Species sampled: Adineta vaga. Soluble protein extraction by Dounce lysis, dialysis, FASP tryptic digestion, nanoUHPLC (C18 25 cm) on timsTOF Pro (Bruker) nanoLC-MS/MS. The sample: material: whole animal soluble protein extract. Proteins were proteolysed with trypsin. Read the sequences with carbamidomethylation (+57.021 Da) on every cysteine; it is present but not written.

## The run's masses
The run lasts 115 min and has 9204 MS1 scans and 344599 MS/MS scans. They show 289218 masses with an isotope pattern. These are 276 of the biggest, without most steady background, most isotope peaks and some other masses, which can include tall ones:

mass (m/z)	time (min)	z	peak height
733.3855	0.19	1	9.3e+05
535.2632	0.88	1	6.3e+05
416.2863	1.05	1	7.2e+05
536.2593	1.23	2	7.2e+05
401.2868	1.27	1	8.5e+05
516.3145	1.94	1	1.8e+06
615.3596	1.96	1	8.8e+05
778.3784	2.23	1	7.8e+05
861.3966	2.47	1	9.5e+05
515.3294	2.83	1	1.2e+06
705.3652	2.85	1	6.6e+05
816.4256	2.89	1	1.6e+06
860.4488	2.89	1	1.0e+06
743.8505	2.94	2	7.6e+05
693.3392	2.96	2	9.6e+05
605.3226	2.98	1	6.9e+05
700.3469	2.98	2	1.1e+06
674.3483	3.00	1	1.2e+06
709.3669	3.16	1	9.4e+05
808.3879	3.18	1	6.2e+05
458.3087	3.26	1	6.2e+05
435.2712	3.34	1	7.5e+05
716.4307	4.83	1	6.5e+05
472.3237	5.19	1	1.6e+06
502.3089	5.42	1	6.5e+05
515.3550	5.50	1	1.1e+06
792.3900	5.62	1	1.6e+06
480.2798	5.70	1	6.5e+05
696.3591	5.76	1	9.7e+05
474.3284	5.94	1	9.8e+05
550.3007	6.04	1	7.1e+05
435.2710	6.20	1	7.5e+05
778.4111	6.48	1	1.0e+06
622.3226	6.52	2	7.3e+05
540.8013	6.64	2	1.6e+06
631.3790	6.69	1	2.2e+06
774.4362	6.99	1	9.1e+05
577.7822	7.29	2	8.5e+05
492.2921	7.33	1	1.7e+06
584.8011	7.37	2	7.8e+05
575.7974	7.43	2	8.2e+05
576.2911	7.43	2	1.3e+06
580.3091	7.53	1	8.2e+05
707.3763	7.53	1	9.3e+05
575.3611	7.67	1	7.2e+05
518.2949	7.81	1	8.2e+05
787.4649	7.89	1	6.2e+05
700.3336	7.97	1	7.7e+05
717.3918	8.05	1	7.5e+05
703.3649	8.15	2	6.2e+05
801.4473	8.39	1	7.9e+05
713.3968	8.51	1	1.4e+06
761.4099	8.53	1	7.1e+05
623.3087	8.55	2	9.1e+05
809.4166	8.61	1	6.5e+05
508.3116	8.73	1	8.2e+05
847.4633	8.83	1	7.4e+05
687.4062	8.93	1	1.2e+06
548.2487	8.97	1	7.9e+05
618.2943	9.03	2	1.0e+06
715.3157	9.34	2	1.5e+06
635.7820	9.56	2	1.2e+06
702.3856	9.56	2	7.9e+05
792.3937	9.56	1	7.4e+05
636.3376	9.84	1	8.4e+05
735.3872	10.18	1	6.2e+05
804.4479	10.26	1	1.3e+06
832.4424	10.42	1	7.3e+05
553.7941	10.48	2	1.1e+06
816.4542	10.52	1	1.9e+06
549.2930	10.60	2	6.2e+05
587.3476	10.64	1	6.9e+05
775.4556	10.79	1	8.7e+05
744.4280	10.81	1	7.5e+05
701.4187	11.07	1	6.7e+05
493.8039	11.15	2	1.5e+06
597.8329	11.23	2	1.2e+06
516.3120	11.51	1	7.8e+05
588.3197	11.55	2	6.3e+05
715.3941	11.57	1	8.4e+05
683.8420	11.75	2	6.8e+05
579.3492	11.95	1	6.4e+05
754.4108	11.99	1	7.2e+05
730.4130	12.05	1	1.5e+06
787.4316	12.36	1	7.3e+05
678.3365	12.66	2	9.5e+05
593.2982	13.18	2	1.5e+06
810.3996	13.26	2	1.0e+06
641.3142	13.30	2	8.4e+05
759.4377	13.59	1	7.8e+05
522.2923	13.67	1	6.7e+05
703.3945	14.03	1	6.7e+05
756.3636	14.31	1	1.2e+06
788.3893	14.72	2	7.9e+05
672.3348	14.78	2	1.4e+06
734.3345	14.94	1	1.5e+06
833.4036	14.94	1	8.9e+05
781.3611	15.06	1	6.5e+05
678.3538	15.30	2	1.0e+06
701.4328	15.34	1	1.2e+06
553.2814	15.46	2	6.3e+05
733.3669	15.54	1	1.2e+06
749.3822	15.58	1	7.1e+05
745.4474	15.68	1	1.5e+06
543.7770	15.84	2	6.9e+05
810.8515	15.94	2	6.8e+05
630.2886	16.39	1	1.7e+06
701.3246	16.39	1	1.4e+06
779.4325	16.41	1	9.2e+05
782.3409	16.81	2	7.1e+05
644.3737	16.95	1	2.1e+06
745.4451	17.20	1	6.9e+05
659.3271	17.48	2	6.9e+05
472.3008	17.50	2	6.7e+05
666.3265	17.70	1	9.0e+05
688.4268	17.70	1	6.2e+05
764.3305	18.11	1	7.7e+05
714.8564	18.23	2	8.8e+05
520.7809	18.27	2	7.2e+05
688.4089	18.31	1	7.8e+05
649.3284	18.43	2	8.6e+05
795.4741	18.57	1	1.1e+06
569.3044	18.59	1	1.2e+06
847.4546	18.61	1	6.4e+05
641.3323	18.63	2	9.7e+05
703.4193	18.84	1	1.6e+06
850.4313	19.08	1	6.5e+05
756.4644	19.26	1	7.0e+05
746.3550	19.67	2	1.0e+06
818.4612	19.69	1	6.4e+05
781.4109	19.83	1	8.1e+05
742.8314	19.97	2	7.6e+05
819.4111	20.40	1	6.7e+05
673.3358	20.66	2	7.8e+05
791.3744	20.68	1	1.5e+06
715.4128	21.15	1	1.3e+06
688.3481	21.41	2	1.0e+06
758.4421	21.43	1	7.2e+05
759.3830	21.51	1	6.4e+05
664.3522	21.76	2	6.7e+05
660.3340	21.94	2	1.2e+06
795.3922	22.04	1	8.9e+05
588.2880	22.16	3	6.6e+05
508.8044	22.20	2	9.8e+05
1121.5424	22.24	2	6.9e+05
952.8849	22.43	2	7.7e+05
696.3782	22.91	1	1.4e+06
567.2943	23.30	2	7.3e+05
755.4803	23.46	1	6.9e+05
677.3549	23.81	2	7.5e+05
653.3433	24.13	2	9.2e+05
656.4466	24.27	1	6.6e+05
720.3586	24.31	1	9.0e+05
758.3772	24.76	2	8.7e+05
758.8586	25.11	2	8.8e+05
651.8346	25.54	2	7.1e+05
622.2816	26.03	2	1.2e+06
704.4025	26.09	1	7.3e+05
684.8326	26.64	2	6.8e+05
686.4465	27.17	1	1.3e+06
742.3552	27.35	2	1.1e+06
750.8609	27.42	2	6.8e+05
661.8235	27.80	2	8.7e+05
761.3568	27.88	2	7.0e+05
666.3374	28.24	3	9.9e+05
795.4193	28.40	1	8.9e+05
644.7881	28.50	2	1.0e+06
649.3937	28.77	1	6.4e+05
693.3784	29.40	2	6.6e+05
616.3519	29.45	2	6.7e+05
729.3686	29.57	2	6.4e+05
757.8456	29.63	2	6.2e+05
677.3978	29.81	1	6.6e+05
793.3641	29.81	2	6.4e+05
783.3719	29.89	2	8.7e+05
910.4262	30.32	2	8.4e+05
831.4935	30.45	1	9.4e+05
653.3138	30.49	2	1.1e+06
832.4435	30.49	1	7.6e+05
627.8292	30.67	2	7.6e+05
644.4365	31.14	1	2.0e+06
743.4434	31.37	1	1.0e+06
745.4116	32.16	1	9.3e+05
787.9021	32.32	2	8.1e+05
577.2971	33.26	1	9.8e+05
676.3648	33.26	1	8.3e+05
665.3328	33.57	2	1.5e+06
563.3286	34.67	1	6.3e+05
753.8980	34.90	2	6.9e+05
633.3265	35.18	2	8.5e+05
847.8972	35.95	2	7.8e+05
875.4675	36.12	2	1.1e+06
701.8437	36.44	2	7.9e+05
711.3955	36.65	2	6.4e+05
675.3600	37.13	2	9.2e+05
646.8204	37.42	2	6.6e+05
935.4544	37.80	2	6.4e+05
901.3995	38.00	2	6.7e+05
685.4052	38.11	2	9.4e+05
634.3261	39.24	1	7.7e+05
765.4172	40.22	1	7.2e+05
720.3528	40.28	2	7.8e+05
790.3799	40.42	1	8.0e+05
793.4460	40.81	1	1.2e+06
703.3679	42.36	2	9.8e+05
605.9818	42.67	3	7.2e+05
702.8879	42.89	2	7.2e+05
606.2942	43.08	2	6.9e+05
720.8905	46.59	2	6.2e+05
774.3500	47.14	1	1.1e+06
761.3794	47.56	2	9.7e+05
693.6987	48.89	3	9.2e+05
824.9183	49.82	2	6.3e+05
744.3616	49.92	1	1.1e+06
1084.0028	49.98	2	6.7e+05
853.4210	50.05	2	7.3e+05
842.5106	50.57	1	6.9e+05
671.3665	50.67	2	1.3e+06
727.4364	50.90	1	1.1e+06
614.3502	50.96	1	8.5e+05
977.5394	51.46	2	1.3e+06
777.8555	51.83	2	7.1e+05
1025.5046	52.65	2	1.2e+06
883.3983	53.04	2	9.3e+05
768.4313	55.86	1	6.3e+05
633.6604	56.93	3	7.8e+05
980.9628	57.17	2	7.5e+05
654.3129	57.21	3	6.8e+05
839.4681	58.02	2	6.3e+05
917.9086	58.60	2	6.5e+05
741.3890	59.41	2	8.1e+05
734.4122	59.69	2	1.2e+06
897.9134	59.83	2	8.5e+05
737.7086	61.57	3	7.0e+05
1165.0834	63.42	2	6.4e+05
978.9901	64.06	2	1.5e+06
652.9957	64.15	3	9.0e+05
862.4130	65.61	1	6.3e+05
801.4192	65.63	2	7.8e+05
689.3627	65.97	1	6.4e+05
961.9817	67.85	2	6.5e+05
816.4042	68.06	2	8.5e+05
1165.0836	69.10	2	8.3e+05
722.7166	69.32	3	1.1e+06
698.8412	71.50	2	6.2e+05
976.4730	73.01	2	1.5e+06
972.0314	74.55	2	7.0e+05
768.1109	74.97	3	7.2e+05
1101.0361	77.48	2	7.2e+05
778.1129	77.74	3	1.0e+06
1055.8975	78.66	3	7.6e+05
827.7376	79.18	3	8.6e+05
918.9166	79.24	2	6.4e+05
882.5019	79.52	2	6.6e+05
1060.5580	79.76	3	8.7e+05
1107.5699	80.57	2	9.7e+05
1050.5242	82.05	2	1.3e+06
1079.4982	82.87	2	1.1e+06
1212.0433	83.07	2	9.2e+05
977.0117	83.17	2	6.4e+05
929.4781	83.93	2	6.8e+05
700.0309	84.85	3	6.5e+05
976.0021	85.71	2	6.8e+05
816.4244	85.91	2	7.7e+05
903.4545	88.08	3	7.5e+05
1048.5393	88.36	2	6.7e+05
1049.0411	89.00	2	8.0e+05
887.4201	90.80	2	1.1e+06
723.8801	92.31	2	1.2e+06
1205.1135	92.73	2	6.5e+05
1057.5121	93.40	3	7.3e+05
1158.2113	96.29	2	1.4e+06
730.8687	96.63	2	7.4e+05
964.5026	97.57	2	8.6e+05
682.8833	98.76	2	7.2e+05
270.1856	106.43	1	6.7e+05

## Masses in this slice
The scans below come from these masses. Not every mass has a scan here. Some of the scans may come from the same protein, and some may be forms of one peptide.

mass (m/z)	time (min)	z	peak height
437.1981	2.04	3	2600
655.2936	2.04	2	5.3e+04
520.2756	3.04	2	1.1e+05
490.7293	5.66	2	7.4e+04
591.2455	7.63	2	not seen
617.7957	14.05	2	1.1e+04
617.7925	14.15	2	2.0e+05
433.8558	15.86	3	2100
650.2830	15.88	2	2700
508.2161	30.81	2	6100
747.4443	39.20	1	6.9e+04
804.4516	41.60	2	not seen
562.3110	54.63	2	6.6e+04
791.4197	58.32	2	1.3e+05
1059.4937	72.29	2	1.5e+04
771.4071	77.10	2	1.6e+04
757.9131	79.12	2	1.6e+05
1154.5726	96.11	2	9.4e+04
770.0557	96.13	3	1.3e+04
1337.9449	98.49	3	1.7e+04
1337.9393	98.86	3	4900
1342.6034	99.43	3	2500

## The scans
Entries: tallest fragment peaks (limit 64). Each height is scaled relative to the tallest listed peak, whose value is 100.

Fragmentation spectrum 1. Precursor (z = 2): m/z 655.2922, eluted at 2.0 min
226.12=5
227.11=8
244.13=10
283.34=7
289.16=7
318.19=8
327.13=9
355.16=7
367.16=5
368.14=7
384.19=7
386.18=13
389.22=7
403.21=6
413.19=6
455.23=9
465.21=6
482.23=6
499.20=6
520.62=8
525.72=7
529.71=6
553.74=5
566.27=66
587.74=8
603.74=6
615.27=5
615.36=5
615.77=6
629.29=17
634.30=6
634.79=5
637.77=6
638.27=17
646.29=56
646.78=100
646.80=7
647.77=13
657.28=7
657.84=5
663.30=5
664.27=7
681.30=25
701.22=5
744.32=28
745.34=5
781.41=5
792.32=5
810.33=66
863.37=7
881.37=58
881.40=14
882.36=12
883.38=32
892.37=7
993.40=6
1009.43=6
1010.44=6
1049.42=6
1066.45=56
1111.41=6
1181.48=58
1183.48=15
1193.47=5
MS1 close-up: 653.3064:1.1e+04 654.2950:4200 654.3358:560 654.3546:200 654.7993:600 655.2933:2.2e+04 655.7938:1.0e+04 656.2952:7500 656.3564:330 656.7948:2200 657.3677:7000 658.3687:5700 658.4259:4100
Explained peaks: 289.16 = y3; 403.21 = y4; 566.27 = y5; 681.30 = y6; 810.33 = y7; 881.37 = y8; 1009.43 = y9; 1066.45 = y10; 1181.48 = y11; 244.13 = b2; 629.29 = b6; 744.32 = b7; 386.18 = y4-NH3; 663.30 = y6-H2O; 664.27 = y6-NH3; 792.32 = y7-H2O; 863.37 = y8-H2O; 1049.42 = y10-NH3; 226.12 = b2-H2O; 482.23 = b5-H2O; 646.29 = p-H2O(2+); 646.78 = p-NH3(2+)
Possible peptides:
- KDGQAEDYNGGR - 0.99
Protein: protein disulfide-isomerase (EDS130_LOCUS23746, A0A814U609, Adineta ricciae)

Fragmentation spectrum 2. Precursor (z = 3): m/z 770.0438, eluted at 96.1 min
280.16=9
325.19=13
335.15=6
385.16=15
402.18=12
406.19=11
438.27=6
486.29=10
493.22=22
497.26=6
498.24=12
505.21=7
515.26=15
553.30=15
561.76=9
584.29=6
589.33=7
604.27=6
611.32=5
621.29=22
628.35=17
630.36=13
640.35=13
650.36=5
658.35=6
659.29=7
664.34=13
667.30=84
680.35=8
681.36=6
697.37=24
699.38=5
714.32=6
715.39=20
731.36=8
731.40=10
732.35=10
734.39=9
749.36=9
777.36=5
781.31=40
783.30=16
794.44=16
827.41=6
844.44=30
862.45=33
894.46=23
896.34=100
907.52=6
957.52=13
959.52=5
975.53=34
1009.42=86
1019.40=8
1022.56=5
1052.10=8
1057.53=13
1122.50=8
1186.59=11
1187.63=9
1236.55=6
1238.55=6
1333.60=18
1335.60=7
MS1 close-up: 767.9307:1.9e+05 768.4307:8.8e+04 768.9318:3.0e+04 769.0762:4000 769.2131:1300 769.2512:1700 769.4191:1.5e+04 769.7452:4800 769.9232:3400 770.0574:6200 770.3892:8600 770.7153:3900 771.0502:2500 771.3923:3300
Explained peaks: 335.15 = y2; 406.19 = y3; 493.22 = y4; 621.29 = y5; 781.31 = y6; 896.34 = y7; 1009.42 = y8; 505.21 = y8(2+); 1122.50 = y9; 561.76 = y9(2+); 1236.55 = y10; 1333.60 = y11; 667.30 = y11(2+); 402.18 = b3; 515.26 = b4; 628.35 = b5; 715.39 = b6; 862.45 = b7; 975.53 = b8; 385.16 = b3-NH3; 497.26 = b4-H2O; 498.24 = b4-NH3; 611.32 = b5-NH3; 697.37 = b6-H2O; 844.44 = b7-H2O; 957.52 = b8-H2O; 325.19 = internal LPN; 438.27 = internal LPNI; 553.30 = internal PNILD
Possible peptides:
- QLCIISFLPNILDCQSACR - 0.99
Protein: protein disulfide-isomerase (EDS130_LOCUS23746, A0A814U609, Adineta ricciae)
Likely co-fragmented peptide: QPIENVLLDVQYYTNDIIR/3 at m/z 769.40, with 630.36 = y5; 681.36 = b6; 731.40 = y6; 794.44 = b7; 894.46 = y7; 907.52 = b8; 1022.56 = b9; 1057.53 = y8

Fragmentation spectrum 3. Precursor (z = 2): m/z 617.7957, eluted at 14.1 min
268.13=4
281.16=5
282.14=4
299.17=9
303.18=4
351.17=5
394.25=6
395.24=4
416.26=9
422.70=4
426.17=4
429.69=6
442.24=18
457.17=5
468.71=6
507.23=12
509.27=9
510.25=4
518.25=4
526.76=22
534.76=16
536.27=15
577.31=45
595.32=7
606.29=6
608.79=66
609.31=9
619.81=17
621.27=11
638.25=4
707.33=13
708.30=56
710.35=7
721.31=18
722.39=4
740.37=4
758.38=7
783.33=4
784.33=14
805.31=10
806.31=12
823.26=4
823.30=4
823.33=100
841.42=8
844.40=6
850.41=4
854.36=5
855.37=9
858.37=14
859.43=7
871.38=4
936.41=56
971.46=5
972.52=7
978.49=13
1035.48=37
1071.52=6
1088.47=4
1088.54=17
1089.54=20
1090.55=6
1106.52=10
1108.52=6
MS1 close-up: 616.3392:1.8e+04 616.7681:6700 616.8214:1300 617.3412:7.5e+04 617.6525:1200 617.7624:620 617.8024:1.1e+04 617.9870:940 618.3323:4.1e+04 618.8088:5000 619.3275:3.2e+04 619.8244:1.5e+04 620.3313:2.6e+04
Explained peaks: 507.23 = y4; 621.27 = y5; 708.30 = y6; 823.33 = y7; 936.41 = y8; 468.71 = y8(2+); 1035.48 = y9; 518.25 = y9(2+); 1106.52 = y10; 299.17 = b3; 1088.47 = b10; 805.31 = y7-H2O; 806.31 = y7-NH3; 281.16 = b3-H2O; 282.14 = b3-NH3; 394.25 = b4-H2O; 509.27 = b5-H2O; 510.25 = b5-NH3; 710.35 = b7-H2O; 608.79 = p-H2O(2+)
Possible peptides:
- QAVLDSNCAEK - 0.99
Protein: protein disulfide-isomerase (EDS130_LOCUS23746, A0A814U609, Adineta ricciae)

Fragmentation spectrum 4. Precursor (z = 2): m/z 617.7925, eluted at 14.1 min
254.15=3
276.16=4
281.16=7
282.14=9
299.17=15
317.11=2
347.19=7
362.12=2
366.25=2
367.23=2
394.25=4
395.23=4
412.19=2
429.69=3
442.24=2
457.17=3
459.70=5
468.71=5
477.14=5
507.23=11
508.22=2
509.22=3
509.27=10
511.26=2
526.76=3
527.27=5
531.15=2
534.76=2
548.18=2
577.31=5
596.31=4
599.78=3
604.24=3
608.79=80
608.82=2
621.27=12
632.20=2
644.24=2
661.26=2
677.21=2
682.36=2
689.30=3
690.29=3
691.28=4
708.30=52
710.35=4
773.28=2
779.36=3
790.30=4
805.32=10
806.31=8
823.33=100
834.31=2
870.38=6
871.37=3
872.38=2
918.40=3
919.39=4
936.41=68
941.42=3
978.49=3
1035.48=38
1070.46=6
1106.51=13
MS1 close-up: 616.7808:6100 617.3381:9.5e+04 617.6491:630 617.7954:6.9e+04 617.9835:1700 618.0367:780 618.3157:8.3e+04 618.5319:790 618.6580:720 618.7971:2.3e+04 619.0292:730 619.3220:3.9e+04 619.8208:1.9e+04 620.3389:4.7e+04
The same precursor as scan 3 and at about the same time. Recurring here: scan 3's y4, y5, y6, y7, y8, y8(2+), y9 and y10.
Explained peaks: 276.16 = y2; 347.19 = y3; 507.23 = y4; 621.27 = y5; 708.30 = y6; 823.33 = y7; 936.41 = y8; 468.71 = y8(2+); 1035.48 = y9; 1106.51 = y10; 299.17 = b3; 604.24 = y5-NH3; 690.29 = y6-H2O; 691.28 = y6-NH3; 805.32 = y7-H2O; 806.31 = y7-NH3; 918.40 = y8-H2O; 919.39 = y8-NH3; 459.70 = y8-H2O(2+); 281.16 = b3-H2O; 282.14 = b3-NH3; 394.25 = b4-H2O; 395.23 = b4-NH3; 509.27 = b5-H2O; 596.31 = b6-H2O; 710.35 = b7-H2O; 870.38 = b8-H2O; 871.37 = b8-NH3; 941.42 = b9-H2O; 1070.46 = b10-H2O; 608.79 = p-H2O(2+); 317.11 = internal DSN; 477.14 = internal DSNC
Possible peptides:
- QAVLDSNCAEK - 0.99
Protein: protein disulfide-isomerase (EDS130_LOCUS23746, A0A814U609, Adineta ricciae)

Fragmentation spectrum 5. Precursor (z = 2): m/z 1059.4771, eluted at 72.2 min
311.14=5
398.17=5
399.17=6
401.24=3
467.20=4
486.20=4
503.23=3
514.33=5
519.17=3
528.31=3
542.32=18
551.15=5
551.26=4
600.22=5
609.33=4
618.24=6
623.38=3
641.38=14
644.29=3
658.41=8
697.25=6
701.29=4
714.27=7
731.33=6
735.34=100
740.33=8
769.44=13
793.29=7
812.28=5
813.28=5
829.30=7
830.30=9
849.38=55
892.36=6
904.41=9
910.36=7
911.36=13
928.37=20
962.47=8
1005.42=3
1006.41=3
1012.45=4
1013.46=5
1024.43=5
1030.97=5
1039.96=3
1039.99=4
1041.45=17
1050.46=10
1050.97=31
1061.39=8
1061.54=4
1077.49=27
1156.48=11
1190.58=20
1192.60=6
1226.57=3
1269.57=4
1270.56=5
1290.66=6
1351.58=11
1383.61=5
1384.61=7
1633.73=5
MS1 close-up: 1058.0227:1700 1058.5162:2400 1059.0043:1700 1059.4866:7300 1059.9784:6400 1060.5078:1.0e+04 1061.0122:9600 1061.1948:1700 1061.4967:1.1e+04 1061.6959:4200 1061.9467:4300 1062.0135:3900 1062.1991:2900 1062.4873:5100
Explained peaks: 551.26 = y4; 735.34 = y6; 1190.58 = y10; 1633.73 = y14; 904.41 = y16(2+); 311.14 = b2; 398.17 = b3; 714.27 = b6; 829.30 = b7; 928.37 = b8; 1383.61 = b12; 697.25 = b6-NH3; 812.28 = b7-NH3; 910.36 = b8-H2O; 1050.46 = p-H2O(2+); 1050.97 = p-NH3(2+); 1384.61 = b12 isotope
Possible peptides:
- FYSSNDDVVQLDPSNFDR - 0.90
Protein: protein disulfide-isomerase (EDS130_LOCUS23746, A0A814U609, Adineta ricciae)

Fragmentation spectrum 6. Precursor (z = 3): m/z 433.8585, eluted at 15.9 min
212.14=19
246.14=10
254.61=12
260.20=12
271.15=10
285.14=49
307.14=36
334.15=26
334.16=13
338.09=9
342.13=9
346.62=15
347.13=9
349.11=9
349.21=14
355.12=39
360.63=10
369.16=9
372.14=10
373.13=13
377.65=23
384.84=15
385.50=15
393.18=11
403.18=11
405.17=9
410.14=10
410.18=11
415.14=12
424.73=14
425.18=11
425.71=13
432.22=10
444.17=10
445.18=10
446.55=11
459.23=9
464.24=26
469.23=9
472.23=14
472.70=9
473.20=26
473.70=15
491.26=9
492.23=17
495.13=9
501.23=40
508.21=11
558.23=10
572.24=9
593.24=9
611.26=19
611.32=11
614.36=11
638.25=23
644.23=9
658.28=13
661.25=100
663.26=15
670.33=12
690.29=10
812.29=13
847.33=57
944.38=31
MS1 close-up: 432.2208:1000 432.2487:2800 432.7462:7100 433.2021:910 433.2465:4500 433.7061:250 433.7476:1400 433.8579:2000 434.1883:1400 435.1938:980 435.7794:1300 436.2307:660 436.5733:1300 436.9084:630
Explained peaks: 307.14 = y2; 501.23 = y4; 661.25 = y5; 847.33 = y6; 944.38 = y7; 472.70 = y7(2+); 508.21 = y8(2+); 285.14 = b2; 644.23 = y5-NH3; 355.12 = internal CGH; 444.17 = internal PWC; 492.23 = internal HAPW; 638.25 = internal PWCGH
Possible peptides:
- FHAPWCGHCK - 0.99
Protein: a variant or close relative of protein disulfide-isomerase (EDS130_LOCUS23746, A0A814U609, Adineta ricciae)

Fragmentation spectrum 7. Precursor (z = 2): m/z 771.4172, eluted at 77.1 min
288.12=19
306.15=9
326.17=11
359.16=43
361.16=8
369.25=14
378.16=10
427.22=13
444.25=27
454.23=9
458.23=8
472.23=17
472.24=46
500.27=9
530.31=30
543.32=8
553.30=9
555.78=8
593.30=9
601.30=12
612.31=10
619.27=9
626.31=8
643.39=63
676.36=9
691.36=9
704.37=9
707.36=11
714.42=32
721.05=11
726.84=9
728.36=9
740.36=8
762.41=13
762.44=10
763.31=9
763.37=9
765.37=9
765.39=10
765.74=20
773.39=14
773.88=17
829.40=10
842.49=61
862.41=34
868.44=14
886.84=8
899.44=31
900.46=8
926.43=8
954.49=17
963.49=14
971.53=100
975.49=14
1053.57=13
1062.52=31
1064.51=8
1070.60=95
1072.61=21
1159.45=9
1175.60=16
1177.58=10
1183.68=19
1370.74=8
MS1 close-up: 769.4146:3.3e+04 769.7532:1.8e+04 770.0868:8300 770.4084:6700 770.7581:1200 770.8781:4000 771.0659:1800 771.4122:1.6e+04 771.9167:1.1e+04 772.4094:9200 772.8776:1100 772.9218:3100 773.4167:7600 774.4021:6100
Explained peaks: 530.31 = y4; 643.39 = y5; 714.42 = y6; 842.49 = y7; 971.53 = y8; 1070.60 = y9; 1183.68 = y10; 288.12 = b3; 359.16 = b4; 472.24 = b5; 899.44 = b9; 954.49 = y8-NH3; 1053.57 = y9-NH3; 676.36 = y12-H2O(2+); 454.23 = b5-H2O; 553.30 = b6-H2O; 444.25 = a5; 762.41 = p-H2O(2+)
Possible peptides:
- TADAIVEQALNQLR - 0.99
Protein: a variant or close relative of protein disulfide-isomerase (EDS130_LOCUS23746, A0A814U609, Adineta ricciae)

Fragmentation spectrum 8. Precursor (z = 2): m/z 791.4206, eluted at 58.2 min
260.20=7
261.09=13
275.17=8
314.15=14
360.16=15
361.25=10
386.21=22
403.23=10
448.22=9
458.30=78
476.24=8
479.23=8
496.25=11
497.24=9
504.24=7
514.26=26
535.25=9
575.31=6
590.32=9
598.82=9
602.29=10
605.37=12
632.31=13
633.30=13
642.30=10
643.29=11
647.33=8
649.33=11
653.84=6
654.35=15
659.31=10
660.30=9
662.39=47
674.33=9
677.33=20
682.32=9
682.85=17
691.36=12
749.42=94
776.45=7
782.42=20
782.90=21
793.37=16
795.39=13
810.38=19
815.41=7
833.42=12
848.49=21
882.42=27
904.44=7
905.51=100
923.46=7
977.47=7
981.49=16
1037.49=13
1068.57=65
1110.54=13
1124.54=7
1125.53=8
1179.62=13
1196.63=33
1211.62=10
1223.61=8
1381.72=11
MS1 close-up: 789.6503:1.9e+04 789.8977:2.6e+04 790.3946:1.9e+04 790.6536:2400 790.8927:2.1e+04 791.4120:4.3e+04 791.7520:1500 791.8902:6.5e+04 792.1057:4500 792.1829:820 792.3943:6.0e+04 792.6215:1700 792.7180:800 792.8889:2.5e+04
Explained peaks: 260.20 = y2; 361.25 = y3; 458.30 = y4; 605.37 = y5; 662.39 = y6; 749.42 = y7; 848.49 = y8; 905.51 = y9; 1068.57 = y10; 1196.63 = y11; 598.82 = y11(2+); 1381.72 = y13; 691.36 = y13(2+); 386.21 = b4; 514.26 = b5; 677.33 = b6; 833.42 = b8; 977.47 = b10; 1124.54 = b11; 1179.62 = y11-NH3; 653.84 = y12-H2O(2+); 682.85 = y13-NH3(2+); 496.25 = b5-H2O; 497.24 = b5-NH3; 659.31 = b6-H2O; 660.30 = b6-NH3; 815.41 = b8-H2O; 649.33 = a6; 782.42 = p-H2O(2+); 782.90 = p-NH3(2+); 314.15 = internal GQQ; 448.22 = internal QYGV
Possible peptides:
- SLGQQYGVSGFPTIK - 0.99
Protein: protein disulfide-isomerase (EDS130_LOCUS23746, A0A814U609, Adineta ricciae)
Likely co-fragmented peptide: AMETLNIQFGSTDR/2 at m/z 791.88, with 535.25 = y5; 682.32 = y6; 810.38 = y7; 923.46 = y8

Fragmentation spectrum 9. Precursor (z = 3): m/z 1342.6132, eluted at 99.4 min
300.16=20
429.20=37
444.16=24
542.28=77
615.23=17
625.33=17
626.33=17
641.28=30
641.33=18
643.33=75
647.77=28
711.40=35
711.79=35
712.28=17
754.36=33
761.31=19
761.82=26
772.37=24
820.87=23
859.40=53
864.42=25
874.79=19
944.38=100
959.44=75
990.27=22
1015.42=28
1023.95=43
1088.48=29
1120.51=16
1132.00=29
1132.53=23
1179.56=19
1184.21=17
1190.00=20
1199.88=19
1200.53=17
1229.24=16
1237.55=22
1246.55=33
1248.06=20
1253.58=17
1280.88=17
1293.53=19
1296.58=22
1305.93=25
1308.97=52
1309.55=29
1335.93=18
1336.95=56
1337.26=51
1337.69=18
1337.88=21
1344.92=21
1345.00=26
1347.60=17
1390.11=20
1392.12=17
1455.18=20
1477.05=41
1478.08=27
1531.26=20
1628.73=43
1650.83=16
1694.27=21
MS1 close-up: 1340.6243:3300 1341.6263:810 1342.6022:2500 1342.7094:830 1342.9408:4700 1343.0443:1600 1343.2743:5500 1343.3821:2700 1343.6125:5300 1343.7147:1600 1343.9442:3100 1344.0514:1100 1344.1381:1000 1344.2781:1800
Explained peaks: none
Possible peptides: no peptide assigned

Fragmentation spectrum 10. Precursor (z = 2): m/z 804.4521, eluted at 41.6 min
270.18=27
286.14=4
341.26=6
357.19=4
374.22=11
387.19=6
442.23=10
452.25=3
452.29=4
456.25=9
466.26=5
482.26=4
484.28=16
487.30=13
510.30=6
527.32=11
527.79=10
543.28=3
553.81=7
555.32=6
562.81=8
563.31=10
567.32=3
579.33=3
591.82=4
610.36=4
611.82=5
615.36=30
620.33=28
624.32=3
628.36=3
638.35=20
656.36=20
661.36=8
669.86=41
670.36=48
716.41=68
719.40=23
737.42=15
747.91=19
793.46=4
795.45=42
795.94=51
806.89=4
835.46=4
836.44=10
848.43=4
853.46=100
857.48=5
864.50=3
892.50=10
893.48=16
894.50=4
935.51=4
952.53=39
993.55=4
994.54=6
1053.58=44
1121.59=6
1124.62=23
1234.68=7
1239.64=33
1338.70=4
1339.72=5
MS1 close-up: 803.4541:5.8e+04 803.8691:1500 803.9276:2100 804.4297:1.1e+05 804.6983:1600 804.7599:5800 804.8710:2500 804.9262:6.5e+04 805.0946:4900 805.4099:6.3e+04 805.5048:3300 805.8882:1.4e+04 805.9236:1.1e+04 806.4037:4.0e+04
Explained peaks: 374.22 = y3; 487.30 = y4; 615.36 = y5; 716.41 = y6; 853.46 = y7; 952.53 = y8; 1053.58 = y9; 1124.62 = y10; 562.81 = y10(2+); 1239.64 = y11; 620.33 = y11(2+); 1338.70 = y12; 669.86 = y12(2+); 719.40 = y13(2+); 747.91 = y14(2+); 270.18 = b3; 484.28 = b5; 555.32 = b6; 656.36 = b7; 892.50 = b9; 993.55 = b10; 1121.59 = b11; 1234.68 = b12; 357.19 = y3-NH3; 835.46 = y7-H2O; 836.44 = y7-NH3; 935.51 = y8-NH3; 553.81 = y10-H2O(2+); 611.82 = y11-NH3(2+); 466.26 = b5-H2O; 638.35 = b7-H2O; 737.42 = b8-H2O; 527.32 = a6; 864.50 = a9; 795.45 = p-H2O(2+); 795.94 = p-NH3(2+); 286.14 = internal VDA; 563.31 = y10(2+) isotope; 670.36 = y12(2+) isotope
Possible peptides:
- LGVVDATVHTQLAQR - 0.90
- LGVVDATVHTQIAQR - 0.10
Protein: protein disulfide-isomerase (EDS130_LOCUS23746, A0A814U609, Adineta ricciae)

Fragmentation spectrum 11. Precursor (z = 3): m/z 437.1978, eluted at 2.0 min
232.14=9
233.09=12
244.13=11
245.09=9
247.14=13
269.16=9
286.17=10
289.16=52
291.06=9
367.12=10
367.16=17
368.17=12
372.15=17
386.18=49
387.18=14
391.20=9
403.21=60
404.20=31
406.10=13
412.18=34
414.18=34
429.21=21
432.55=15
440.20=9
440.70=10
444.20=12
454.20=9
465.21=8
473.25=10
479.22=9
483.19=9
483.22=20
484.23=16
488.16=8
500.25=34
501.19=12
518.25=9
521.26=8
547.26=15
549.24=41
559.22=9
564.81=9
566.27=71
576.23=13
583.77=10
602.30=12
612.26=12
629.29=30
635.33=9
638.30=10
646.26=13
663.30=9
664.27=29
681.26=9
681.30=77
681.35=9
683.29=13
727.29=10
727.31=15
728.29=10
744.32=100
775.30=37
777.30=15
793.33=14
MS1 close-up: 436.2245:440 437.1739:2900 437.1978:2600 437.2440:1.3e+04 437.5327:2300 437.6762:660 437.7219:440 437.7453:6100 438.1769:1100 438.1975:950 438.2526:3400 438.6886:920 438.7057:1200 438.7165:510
The same neutral mass as scan 1, in a different charge state and at about the same time. The peaks in common include scan 1's b2, b6, b7, y3, y4, y5 and y6.
Explained peaks: 232.14 = y2; 289.16 = y3; 403.21 = y4; 566.27 = y5; 681.30 = y6; 244.13 = b2; 429.21 = b4; 500.25 = b5; 629.29 = b6; 744.32 = b7; 454.20 = b8(2+); 386.18 = y4-NH3; 549.24 = y5-NH3; 664.27 = y6-NH3; 412.18 = b4-NH3; 483.22 = b5-NH3; 612.26 = b6-NH3; 727.29 = b7-NH3; 372.15 = internal DGQA
Possible peptides:
- KDGQAEDYNGGR - 0.99
Protein: protein disulfide-isomerase (EDS130_LOCUS23746, A0A814U609, Adineta ricciae)

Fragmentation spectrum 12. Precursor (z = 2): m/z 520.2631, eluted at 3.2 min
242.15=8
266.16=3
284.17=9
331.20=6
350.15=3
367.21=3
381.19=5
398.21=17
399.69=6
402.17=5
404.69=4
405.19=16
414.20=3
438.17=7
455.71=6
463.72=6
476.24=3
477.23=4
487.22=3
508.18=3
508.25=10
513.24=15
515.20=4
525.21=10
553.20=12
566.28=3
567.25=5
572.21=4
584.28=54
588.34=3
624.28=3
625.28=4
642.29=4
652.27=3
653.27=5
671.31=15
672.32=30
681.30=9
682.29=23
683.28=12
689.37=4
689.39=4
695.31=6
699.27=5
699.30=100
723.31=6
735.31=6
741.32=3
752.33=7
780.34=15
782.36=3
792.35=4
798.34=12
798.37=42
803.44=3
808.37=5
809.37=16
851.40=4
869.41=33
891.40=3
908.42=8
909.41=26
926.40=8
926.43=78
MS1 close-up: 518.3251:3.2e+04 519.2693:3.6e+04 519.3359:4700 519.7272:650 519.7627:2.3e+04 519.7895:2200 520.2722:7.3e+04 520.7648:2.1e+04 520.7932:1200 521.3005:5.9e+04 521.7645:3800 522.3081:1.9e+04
Explained peaks: 284.17 = y2; 398.21 = y3; 513.24 = y4; 584.28 = y5; 699.30 = y6; 350.15 = y6(2+); 798.37 = y7; 399.69 = y7(2+); 869.41 = y8; 926.43 = y9; 463.72 = y9(2+); 242.15 = b3; 266.16 = y2-H2O; 381.19 = y3-NH3; 567.25 = y5-NH3; 681.30 = y6-H2O; 851.40 = y8-H2O; 908.42 = y9-H2O; 909.41 = y9-NH3; 438.17 = internal ADNH
Possible peptides:
- IGAVDADNHK - 0.99
Protein: protein disulfide-isomerase (EDS130_LOCUS23746, A0A814U609, Adineta ricciae)

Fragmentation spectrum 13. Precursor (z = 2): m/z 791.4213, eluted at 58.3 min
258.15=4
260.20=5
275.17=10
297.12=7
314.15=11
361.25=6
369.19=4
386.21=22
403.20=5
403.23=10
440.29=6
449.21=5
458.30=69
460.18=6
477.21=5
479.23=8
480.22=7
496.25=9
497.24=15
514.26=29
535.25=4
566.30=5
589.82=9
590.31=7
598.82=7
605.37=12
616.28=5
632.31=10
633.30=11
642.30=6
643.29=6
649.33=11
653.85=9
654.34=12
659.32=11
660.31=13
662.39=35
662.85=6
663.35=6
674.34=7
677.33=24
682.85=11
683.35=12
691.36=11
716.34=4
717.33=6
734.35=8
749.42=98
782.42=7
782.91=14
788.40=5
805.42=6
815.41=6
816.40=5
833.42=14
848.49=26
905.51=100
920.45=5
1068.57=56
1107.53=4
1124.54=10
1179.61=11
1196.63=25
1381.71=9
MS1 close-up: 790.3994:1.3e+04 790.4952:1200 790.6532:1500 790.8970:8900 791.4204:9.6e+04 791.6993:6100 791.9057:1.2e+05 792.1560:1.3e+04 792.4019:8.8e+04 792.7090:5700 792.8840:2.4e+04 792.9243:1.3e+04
Same precursor as scan 8 and at about the same time. Recurring here: that scan's y7, y8, y9, y10, y11, y11(2+), y13 and y13(2+).
Explained peaks: 260.20 = y2; 361.25 = y3; 458.30 = y4; 605.37 = y5; 662.39 = y6; 749.42 = y7; 848.49 = y8; 905.51 = y9; 1068.57 = y10; 1196.63 = y11; 598.82 = y11(2+); 662.85 = y12(2+); 1381.71 = y13; 691.36 = y13(2+); 258.15 = b3; 386.21 = b4; 514.26 = b5; 677.33 = b6; 734.35 = b7; 833.42 = b8; 920.45 = b9; 1124.54 = b11; 440.29 = y4-H2O; 1179.61 = y11-NH3; 589.82 = y11-H2O(2+); 590.31 = y11-NH3(2+); 653.85 = y12-H2O(2+); 682.85 = y13-NH3(2+); 496.25 = b5-H2O; 659.32 = b6-H2O; 716.34 = b7-H2O; 717.33 = b7-NH3; 815.41 = b8-H2O; 816.40 = b8-NH3; 649.33 = a6; 805.42 = a8; 782.42 = p-H2O(2+); 782.91 = p-NH3(2+); 314.15 = internal GQQ; 403.20 = internal GFPT; 477.21 = internal GQQY; 654.34 = y12-H2O(2+) isotope; 663.35 = y12(2+) isotope; 683.35 = y13-NH3(2+) isotope
Possible peptides:
- SLGQQYGVSGFPTIK - 0.99
Protein: protein disulfide-isomerase (EDS130_LOCUS23746, A0A814U609, Adineta ricciae)

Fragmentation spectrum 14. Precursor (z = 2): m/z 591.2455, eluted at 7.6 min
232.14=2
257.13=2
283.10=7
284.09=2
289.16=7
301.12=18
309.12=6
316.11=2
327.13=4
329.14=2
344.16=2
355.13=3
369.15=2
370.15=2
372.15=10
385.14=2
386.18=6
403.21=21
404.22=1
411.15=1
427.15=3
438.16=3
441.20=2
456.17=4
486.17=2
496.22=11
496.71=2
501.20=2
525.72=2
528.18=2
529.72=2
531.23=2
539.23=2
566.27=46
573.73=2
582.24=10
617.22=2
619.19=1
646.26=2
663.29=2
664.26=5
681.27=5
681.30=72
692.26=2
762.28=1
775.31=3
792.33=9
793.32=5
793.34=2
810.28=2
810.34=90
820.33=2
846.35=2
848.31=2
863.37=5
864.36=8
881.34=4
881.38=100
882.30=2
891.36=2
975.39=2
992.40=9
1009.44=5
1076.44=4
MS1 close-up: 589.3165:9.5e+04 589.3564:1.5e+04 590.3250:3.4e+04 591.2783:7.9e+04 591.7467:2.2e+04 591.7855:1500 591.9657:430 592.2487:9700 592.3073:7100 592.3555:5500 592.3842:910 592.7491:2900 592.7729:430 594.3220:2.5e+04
Compared with scan 1, the neutral mass is about 128.09 Da lighter. The peaks in common include that scan's y3, y4, y5, y6, y7, y8 and y9. Shifted by that mass: that scan's b6 to 501.20 (b5 here).
Explained peaks: 289.16 = y3; 403.21 = y4; 566.27 = y5; 681.30 = y6; 810.34 = y7; 881.38 = y8; 1009.44 = y9; 301.12 = b3; 372.15 = b4; 501.20 = b5; 386.18 = y4-NH3; 663.29 = y6-H2O; 664.26 = y6-NH3; 792.33 = y7-H2O; 793.32 = y7-NH3; 863.37 = y8-H2O; 864.36 = y8-NH3; 992.40 = y9-NH3; 496.22 = y9-H2O(2+); 496.71 = y9-NH3(2+); 283.10 = b3-H2O; 284.09 = b3-NH3; 355.13 = b4-NH3; 344.16 = a4; 582.24 = p-H2O(2+); 257.13 = internal GQA; 316.11 = internal AED
Possible peptides:
- DGQAEDYNGGR - 0.99
Protein: protein disulfide-isomerase (EDS130_LOCUS23746, A0A814U609, Adineta ricciae)

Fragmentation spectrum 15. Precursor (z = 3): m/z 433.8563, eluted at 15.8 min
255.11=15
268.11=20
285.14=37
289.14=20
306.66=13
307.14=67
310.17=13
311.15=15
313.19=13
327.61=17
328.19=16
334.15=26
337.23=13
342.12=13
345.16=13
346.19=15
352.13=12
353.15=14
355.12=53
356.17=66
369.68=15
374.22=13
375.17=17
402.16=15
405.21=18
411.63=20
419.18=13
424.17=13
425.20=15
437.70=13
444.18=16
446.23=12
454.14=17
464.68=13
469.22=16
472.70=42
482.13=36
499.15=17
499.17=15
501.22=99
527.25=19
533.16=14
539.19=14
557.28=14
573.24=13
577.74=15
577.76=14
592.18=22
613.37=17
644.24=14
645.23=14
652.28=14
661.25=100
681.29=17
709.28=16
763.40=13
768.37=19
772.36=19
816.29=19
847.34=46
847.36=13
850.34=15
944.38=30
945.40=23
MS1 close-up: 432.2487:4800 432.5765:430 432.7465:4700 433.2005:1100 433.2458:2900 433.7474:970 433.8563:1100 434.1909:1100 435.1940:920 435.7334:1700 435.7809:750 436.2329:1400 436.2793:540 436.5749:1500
The same precursor as scan 6 and at about the same time. Shared peaks include scan 6's b2, y2, y4, y5, y6, y7 and y7(2+).
Explained peaks: 307.14 = y2; 501.22 = y4; 661.25 = y5; 847.34 = y6; 424.17 = y6(2+); 944.38 = y7; 472.70 = y7(2+); 285.14 = b2; 356.17 = b3; 311.15 = b5-H2O(2+); 355.12 = internal CGH
Possible peptides:
- FHAPWCGHCK - 0.99
Protein: a variant or close relative of protein disulfide-isomerase (EDS130_LOCUS23746, A0A814U609, Adineta ricciae)

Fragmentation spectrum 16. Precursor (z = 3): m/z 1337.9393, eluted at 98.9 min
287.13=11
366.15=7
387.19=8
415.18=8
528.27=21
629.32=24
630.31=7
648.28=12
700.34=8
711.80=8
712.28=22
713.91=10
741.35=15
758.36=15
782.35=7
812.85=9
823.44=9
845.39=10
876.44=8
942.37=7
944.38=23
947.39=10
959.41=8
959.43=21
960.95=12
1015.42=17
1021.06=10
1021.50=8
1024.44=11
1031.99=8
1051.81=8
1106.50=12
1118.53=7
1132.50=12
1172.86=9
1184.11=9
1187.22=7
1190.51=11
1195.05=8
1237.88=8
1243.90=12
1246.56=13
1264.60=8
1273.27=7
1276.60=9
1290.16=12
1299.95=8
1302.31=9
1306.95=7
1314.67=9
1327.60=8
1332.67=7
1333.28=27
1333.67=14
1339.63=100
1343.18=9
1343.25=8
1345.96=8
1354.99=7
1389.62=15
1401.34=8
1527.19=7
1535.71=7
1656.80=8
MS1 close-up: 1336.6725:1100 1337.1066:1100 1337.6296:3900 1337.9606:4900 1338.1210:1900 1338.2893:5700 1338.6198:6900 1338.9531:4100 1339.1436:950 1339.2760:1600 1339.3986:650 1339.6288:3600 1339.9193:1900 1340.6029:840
Explained peaks: none
Possible peptides: not identified

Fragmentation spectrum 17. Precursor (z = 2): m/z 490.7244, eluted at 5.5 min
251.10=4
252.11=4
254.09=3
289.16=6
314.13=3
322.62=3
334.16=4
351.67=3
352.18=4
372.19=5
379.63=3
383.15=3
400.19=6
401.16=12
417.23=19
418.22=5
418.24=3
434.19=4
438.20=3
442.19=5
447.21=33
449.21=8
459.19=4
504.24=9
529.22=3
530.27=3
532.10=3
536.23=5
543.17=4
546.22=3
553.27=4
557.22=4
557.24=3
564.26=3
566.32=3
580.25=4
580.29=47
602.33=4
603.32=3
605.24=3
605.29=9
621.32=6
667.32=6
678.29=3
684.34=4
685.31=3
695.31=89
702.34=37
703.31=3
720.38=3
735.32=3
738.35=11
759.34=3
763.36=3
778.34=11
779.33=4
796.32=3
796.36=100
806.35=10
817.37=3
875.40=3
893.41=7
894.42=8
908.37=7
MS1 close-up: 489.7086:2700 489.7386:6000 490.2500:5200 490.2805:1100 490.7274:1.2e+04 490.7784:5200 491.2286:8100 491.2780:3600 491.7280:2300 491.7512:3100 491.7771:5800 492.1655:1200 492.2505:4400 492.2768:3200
Explained peaks: 289.16 = y3; 417.23 = y4; 580.29 = y5; 695.31 = y6; 796.36 = y7; 893.41 = y8; 447.21 = y8(2+); 401.16 = b4; 806.35 = b8; 400.19 = y4-NH3; 678.29 = y6-NH3; 778.34 = y7-H2O; 779.33 = y7-NH3; 875.40 = y8-H2O; 438.20 = y8-H2O(2+); 383.15 = b4-H2O; 546.22 = b5-H2O; 314.13 = internal PTD
Possible peptides:
- SPTDYQGGR - 0.99
Protein: a variant or close relative of protein disulfide-isomerase (EDS130_LOCUS23746, A0A814U609, Adineta ricciae)

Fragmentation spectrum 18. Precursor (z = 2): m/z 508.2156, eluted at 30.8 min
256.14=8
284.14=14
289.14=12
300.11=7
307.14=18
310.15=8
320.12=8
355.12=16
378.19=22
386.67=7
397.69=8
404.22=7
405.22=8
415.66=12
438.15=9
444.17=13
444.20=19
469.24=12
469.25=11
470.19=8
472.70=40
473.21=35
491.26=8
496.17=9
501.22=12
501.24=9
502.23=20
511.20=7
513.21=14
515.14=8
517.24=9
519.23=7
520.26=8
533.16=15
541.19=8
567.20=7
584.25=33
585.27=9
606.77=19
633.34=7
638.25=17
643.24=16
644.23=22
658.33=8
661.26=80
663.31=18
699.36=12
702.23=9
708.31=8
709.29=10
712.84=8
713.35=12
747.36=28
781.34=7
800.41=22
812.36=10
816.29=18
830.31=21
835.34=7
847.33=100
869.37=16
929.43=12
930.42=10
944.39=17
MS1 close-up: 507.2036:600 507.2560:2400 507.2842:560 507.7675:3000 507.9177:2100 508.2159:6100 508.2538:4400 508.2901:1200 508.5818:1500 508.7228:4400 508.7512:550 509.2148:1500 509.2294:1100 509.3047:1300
Compared with scan 15, the neutral mass is about 284.13 Da lighter. The peaks in common include that scan's y2, y4, y5, y6, y7 and y7(2+).
Explained peaks: 307.14 = y2; 444.20 = y3; 501.22 = y4; 661.26 = y5; 847.33 = y6; 944.39 = y7; 472.70 = y7(2+); 709.29 = b6; 644.23 = y5-NH3; 830.31 = y6-NH3; 415.66 = y6-NH3(2+); 355.12 = internal CGH; 444.17 = internal PWC; 541.19 = internal WCGH; 638.25 = internal PWCGH
Possible peptides:
- APWCGHCK - 0.95
Protein: protein disulfide-isomerase (EDS130_LOCUS23746, A0A814U609, Adineta ricciae)

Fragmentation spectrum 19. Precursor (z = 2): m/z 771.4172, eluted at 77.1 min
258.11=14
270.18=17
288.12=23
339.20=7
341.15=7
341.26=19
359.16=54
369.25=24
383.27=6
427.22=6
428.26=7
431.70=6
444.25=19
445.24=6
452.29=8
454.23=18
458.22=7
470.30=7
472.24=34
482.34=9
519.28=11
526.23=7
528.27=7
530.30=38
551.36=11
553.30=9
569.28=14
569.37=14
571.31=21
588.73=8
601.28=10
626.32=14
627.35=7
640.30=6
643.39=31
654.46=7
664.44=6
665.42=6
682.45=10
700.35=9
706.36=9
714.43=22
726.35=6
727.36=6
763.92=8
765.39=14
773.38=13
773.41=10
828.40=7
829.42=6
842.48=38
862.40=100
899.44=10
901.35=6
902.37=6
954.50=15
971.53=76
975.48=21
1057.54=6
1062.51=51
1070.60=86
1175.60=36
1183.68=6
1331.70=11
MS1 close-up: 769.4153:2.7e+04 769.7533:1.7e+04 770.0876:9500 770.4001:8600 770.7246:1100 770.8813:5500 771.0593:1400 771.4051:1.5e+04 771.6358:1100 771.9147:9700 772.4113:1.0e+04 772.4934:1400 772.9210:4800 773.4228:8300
The same precursor as scan 7 and at about the same time. The peaks in common include that scan's b9, y4, y5, y6, y7, y8, y9 and y10.
Explained peaks: 530.30 = y4; 643.39 = y5; 714.43 = y6; 842.48 = y7; 971.53 = y8; 1070.60 = y9; 1183.68 = y10; 288.12 = b3; 359.16 = b4; 472.24 = b5; 571.31 = b6; 700.35 = b7; 899.44 = b9; 954.50 = y8-NH3; 341.15 = b4-H2O; 454.23 = b5-H2O; 553.30 = b6-H2O; 258.11 = internal EQ
Possible peptides:
- TADAIVEQALNQLR - 0.99
Protein: a variant or close relative of protein disulfide-isomerase (EDS130_LOCUS23746, A0A814U609, Adineta ricciae)

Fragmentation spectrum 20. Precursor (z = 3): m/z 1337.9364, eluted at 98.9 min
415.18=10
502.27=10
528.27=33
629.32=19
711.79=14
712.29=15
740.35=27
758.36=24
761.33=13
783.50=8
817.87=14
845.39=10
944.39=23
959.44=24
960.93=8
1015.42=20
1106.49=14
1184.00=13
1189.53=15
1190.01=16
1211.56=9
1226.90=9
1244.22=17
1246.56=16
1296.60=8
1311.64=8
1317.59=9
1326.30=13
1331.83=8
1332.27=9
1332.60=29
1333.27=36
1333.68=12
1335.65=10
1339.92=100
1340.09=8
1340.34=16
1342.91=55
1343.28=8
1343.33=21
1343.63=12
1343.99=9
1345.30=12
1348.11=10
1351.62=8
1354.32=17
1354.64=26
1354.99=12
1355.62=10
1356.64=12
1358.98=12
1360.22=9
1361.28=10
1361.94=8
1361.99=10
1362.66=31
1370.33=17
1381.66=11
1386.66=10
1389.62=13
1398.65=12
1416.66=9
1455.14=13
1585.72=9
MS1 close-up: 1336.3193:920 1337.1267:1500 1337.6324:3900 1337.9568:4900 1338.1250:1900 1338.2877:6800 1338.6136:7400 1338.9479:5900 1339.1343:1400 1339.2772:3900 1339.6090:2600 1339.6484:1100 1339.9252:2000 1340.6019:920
Explained peaks: none
Possible peptides: unidentified

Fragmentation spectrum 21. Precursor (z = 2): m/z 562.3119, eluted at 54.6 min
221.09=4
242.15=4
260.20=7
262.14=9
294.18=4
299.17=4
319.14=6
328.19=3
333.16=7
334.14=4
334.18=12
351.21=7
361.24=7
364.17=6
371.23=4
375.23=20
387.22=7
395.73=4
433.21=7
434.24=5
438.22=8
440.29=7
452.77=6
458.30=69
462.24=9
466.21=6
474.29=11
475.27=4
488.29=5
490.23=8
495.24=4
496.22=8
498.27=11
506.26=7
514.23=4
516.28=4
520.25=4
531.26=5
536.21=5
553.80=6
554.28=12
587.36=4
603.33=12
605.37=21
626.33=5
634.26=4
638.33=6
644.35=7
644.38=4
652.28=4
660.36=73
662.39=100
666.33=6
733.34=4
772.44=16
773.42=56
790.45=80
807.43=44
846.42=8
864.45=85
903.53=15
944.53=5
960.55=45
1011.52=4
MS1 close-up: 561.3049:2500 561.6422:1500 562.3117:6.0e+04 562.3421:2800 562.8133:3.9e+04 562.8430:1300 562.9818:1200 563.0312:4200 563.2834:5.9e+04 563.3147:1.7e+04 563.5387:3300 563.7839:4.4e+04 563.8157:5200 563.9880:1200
Explained peaks: 260.20 = y2; 361.24 = y3; 458.30 = y4; 605.37 = y5; 662.39 = y6; 790.45 = y7; 395.73 = y7(2+); 903.53 = y8; 960.55 = y9; 221.09 = b2; 334.18 = b3; 462.24 = b4; 666.33 = b6; 440.29 = y4-H2O; 587.36 = y5-H2O; 294.18 = y5-H2O(2+); 644.38 = y6-H2O; 772.44 = y7-H2O; 773.42 = y7-NH3; 846.42 = b8-H2O; 434.24 = a4; 638.33 = a6; 553.80 = p-NH3(2+); 242.15 = internal IQ; 299.17 = internal GIQ; 333.16 = internal QGF
Possible peptides:
- YGIQGFPTIK - 0.99
Protein: protein disulfide-isomerase (EDS130_LOCUS23746, A0A814U609, Adineta ricciae)

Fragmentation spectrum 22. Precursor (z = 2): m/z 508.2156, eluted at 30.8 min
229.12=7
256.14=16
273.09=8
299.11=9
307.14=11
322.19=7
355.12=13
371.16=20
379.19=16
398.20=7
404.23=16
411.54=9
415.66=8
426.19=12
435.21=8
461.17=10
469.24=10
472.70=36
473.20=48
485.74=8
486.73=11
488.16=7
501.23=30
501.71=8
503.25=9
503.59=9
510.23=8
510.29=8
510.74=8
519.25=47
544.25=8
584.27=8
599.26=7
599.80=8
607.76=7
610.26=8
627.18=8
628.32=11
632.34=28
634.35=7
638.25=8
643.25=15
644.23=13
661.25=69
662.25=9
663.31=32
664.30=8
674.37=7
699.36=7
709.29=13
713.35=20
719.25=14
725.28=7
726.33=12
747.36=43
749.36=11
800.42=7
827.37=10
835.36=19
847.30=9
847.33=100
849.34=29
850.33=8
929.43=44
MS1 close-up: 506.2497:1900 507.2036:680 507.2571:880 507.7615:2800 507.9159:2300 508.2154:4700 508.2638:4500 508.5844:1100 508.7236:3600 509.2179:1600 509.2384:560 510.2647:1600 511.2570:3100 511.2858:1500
Same precursor as scan 18 and at about the same time. Shared peaks include that scan's b6, y2, y4, y5, y6 and y7(2+).
Explained peaks: 307.14 = y2; 501.23 = y4; 661.25 = y5; 847.33 = y6; 472.70 = y7(2+); 709.29 = b6; 426.19 = y3-H2O; 644.23 = y5-NH3; 415.66 = y6-NH3(2+); 355.12 = internal CGH; 638.25 = internal PWCGH
Possible peptides:
- APWCGHCK - 0.90
Protein: protein disulfide-isomerase (EDS130_LOCUS23746, A0A814U609, Adineta ricciae)

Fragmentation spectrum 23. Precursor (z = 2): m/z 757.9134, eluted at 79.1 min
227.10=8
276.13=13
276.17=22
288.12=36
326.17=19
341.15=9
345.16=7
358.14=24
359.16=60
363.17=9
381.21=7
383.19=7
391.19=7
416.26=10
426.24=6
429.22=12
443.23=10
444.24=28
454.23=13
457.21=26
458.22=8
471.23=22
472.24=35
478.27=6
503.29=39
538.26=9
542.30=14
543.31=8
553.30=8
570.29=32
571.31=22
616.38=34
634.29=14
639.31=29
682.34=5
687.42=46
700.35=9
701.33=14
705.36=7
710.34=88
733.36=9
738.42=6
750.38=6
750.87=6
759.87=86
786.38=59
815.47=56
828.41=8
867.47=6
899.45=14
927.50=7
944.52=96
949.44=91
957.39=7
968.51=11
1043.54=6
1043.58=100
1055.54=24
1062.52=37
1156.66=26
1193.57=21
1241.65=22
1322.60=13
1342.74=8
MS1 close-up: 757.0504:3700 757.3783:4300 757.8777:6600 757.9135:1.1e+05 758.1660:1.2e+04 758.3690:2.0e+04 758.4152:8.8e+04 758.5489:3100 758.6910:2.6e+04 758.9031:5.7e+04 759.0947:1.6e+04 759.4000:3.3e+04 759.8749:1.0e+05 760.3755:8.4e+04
Explained peaks: 416.26 = y3; 503.29 = y4; 616.38 = y5; 687.42 = y6; 944.52 = y8; 1043.58 = y9; 1156.66 = y10; 1342.74 = y12; 288.12 = b3; 359.16 = b4; 472.24 = b5; 571.31 = b6; 828.41 = b8; 899.45 = b9; 341.15 = b4-H2O; 454.23 = b5-H2O; 553.30 = b6-H2O; 682.34 = b7-NH3; 444.24 = a5; 543.31 = a6
Possible peptides:
- TADAIVQEALSQLR - 0.85
- TADAIVEQALSQLR - 0.10
Protein: protein disulfide-isomerase (EDS130_LOCUS23746, A0A814U609, Adineta ricciae)

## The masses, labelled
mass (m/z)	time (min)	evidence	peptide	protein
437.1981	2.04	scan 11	KDGQAEDYNGGR	protein disulfide-isomerase (A0A814U609)
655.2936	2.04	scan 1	KDGQAEDYNGGR	protein disulfide-isomerase (A0A814U609)
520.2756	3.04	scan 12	IGAVDADNHK	protein disulfide-isomerase (A0A814U609)
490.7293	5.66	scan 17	SPTDYQGGR	a variant or close relative of protein disulfide-isomerase (A0A814U609)
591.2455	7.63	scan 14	DGQAEDYNGGR	protein disulfide-isomerase (A0A814U609)
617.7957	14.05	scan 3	QAVLDSNCAEK	protein disulfide-isomerase (A0A814U609)
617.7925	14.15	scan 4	QAVLDSNCAEK	protein disulfide-isomerase (A0A814U609)
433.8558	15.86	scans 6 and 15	FHAPWCGHCK	a variant or close relative of protein disulfide-isomerase (A0A814U609)
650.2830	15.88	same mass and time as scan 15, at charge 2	FHAPWCGHCK	a variant or close relative of protein disulfide-isomerase (A0A814U609)
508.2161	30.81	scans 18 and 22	APWCGHCK	protein disulfide-isomerase (A0A814U609)
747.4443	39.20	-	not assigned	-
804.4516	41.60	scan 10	LGVVDATVHTQLAQR	protein disulfide-isomerase (A0A814U609)
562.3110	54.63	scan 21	YGIQGFPTIK	protein disulfide-isomerase (A0A814U609)
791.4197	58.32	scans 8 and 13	SLGQQYGVSGFPTIK	protein disulfide-isomerase (A0A814U609)
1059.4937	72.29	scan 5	FYSSNDDVVQLDPSNFDR	protein disulfide-isomerase (A0A814U609)
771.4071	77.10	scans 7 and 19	TADAIVEQALNQLR	a variant or close relative of protein disulfide-isomerase (A0A814U609)
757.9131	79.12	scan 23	TADAIVQEALSQLR	protein disulfide-isomerase (A0A814U609)
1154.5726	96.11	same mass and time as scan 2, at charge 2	QLCIISFLPNILDCQSACR	protein disulfide-isomerase (A0A814U609)
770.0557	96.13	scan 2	QLCIISFLPNILDCQSACR	protein disulfide-isomerase (A0A814U609)
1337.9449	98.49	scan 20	not assigned	-
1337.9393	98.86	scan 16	not assigned	-
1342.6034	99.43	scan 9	not assigned	-

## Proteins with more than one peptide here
- Scans 1, 2, 3, 4, 5, 6, 7, 8, 10, 11, 12, 13, 14, 15, 17, 18, 19, 21, 22 and 23: 14 peptides of protein disulfide-isomerase (EDS130_LOCUS23746, A0A814U609, Adineta ricciae) or of its close relatives.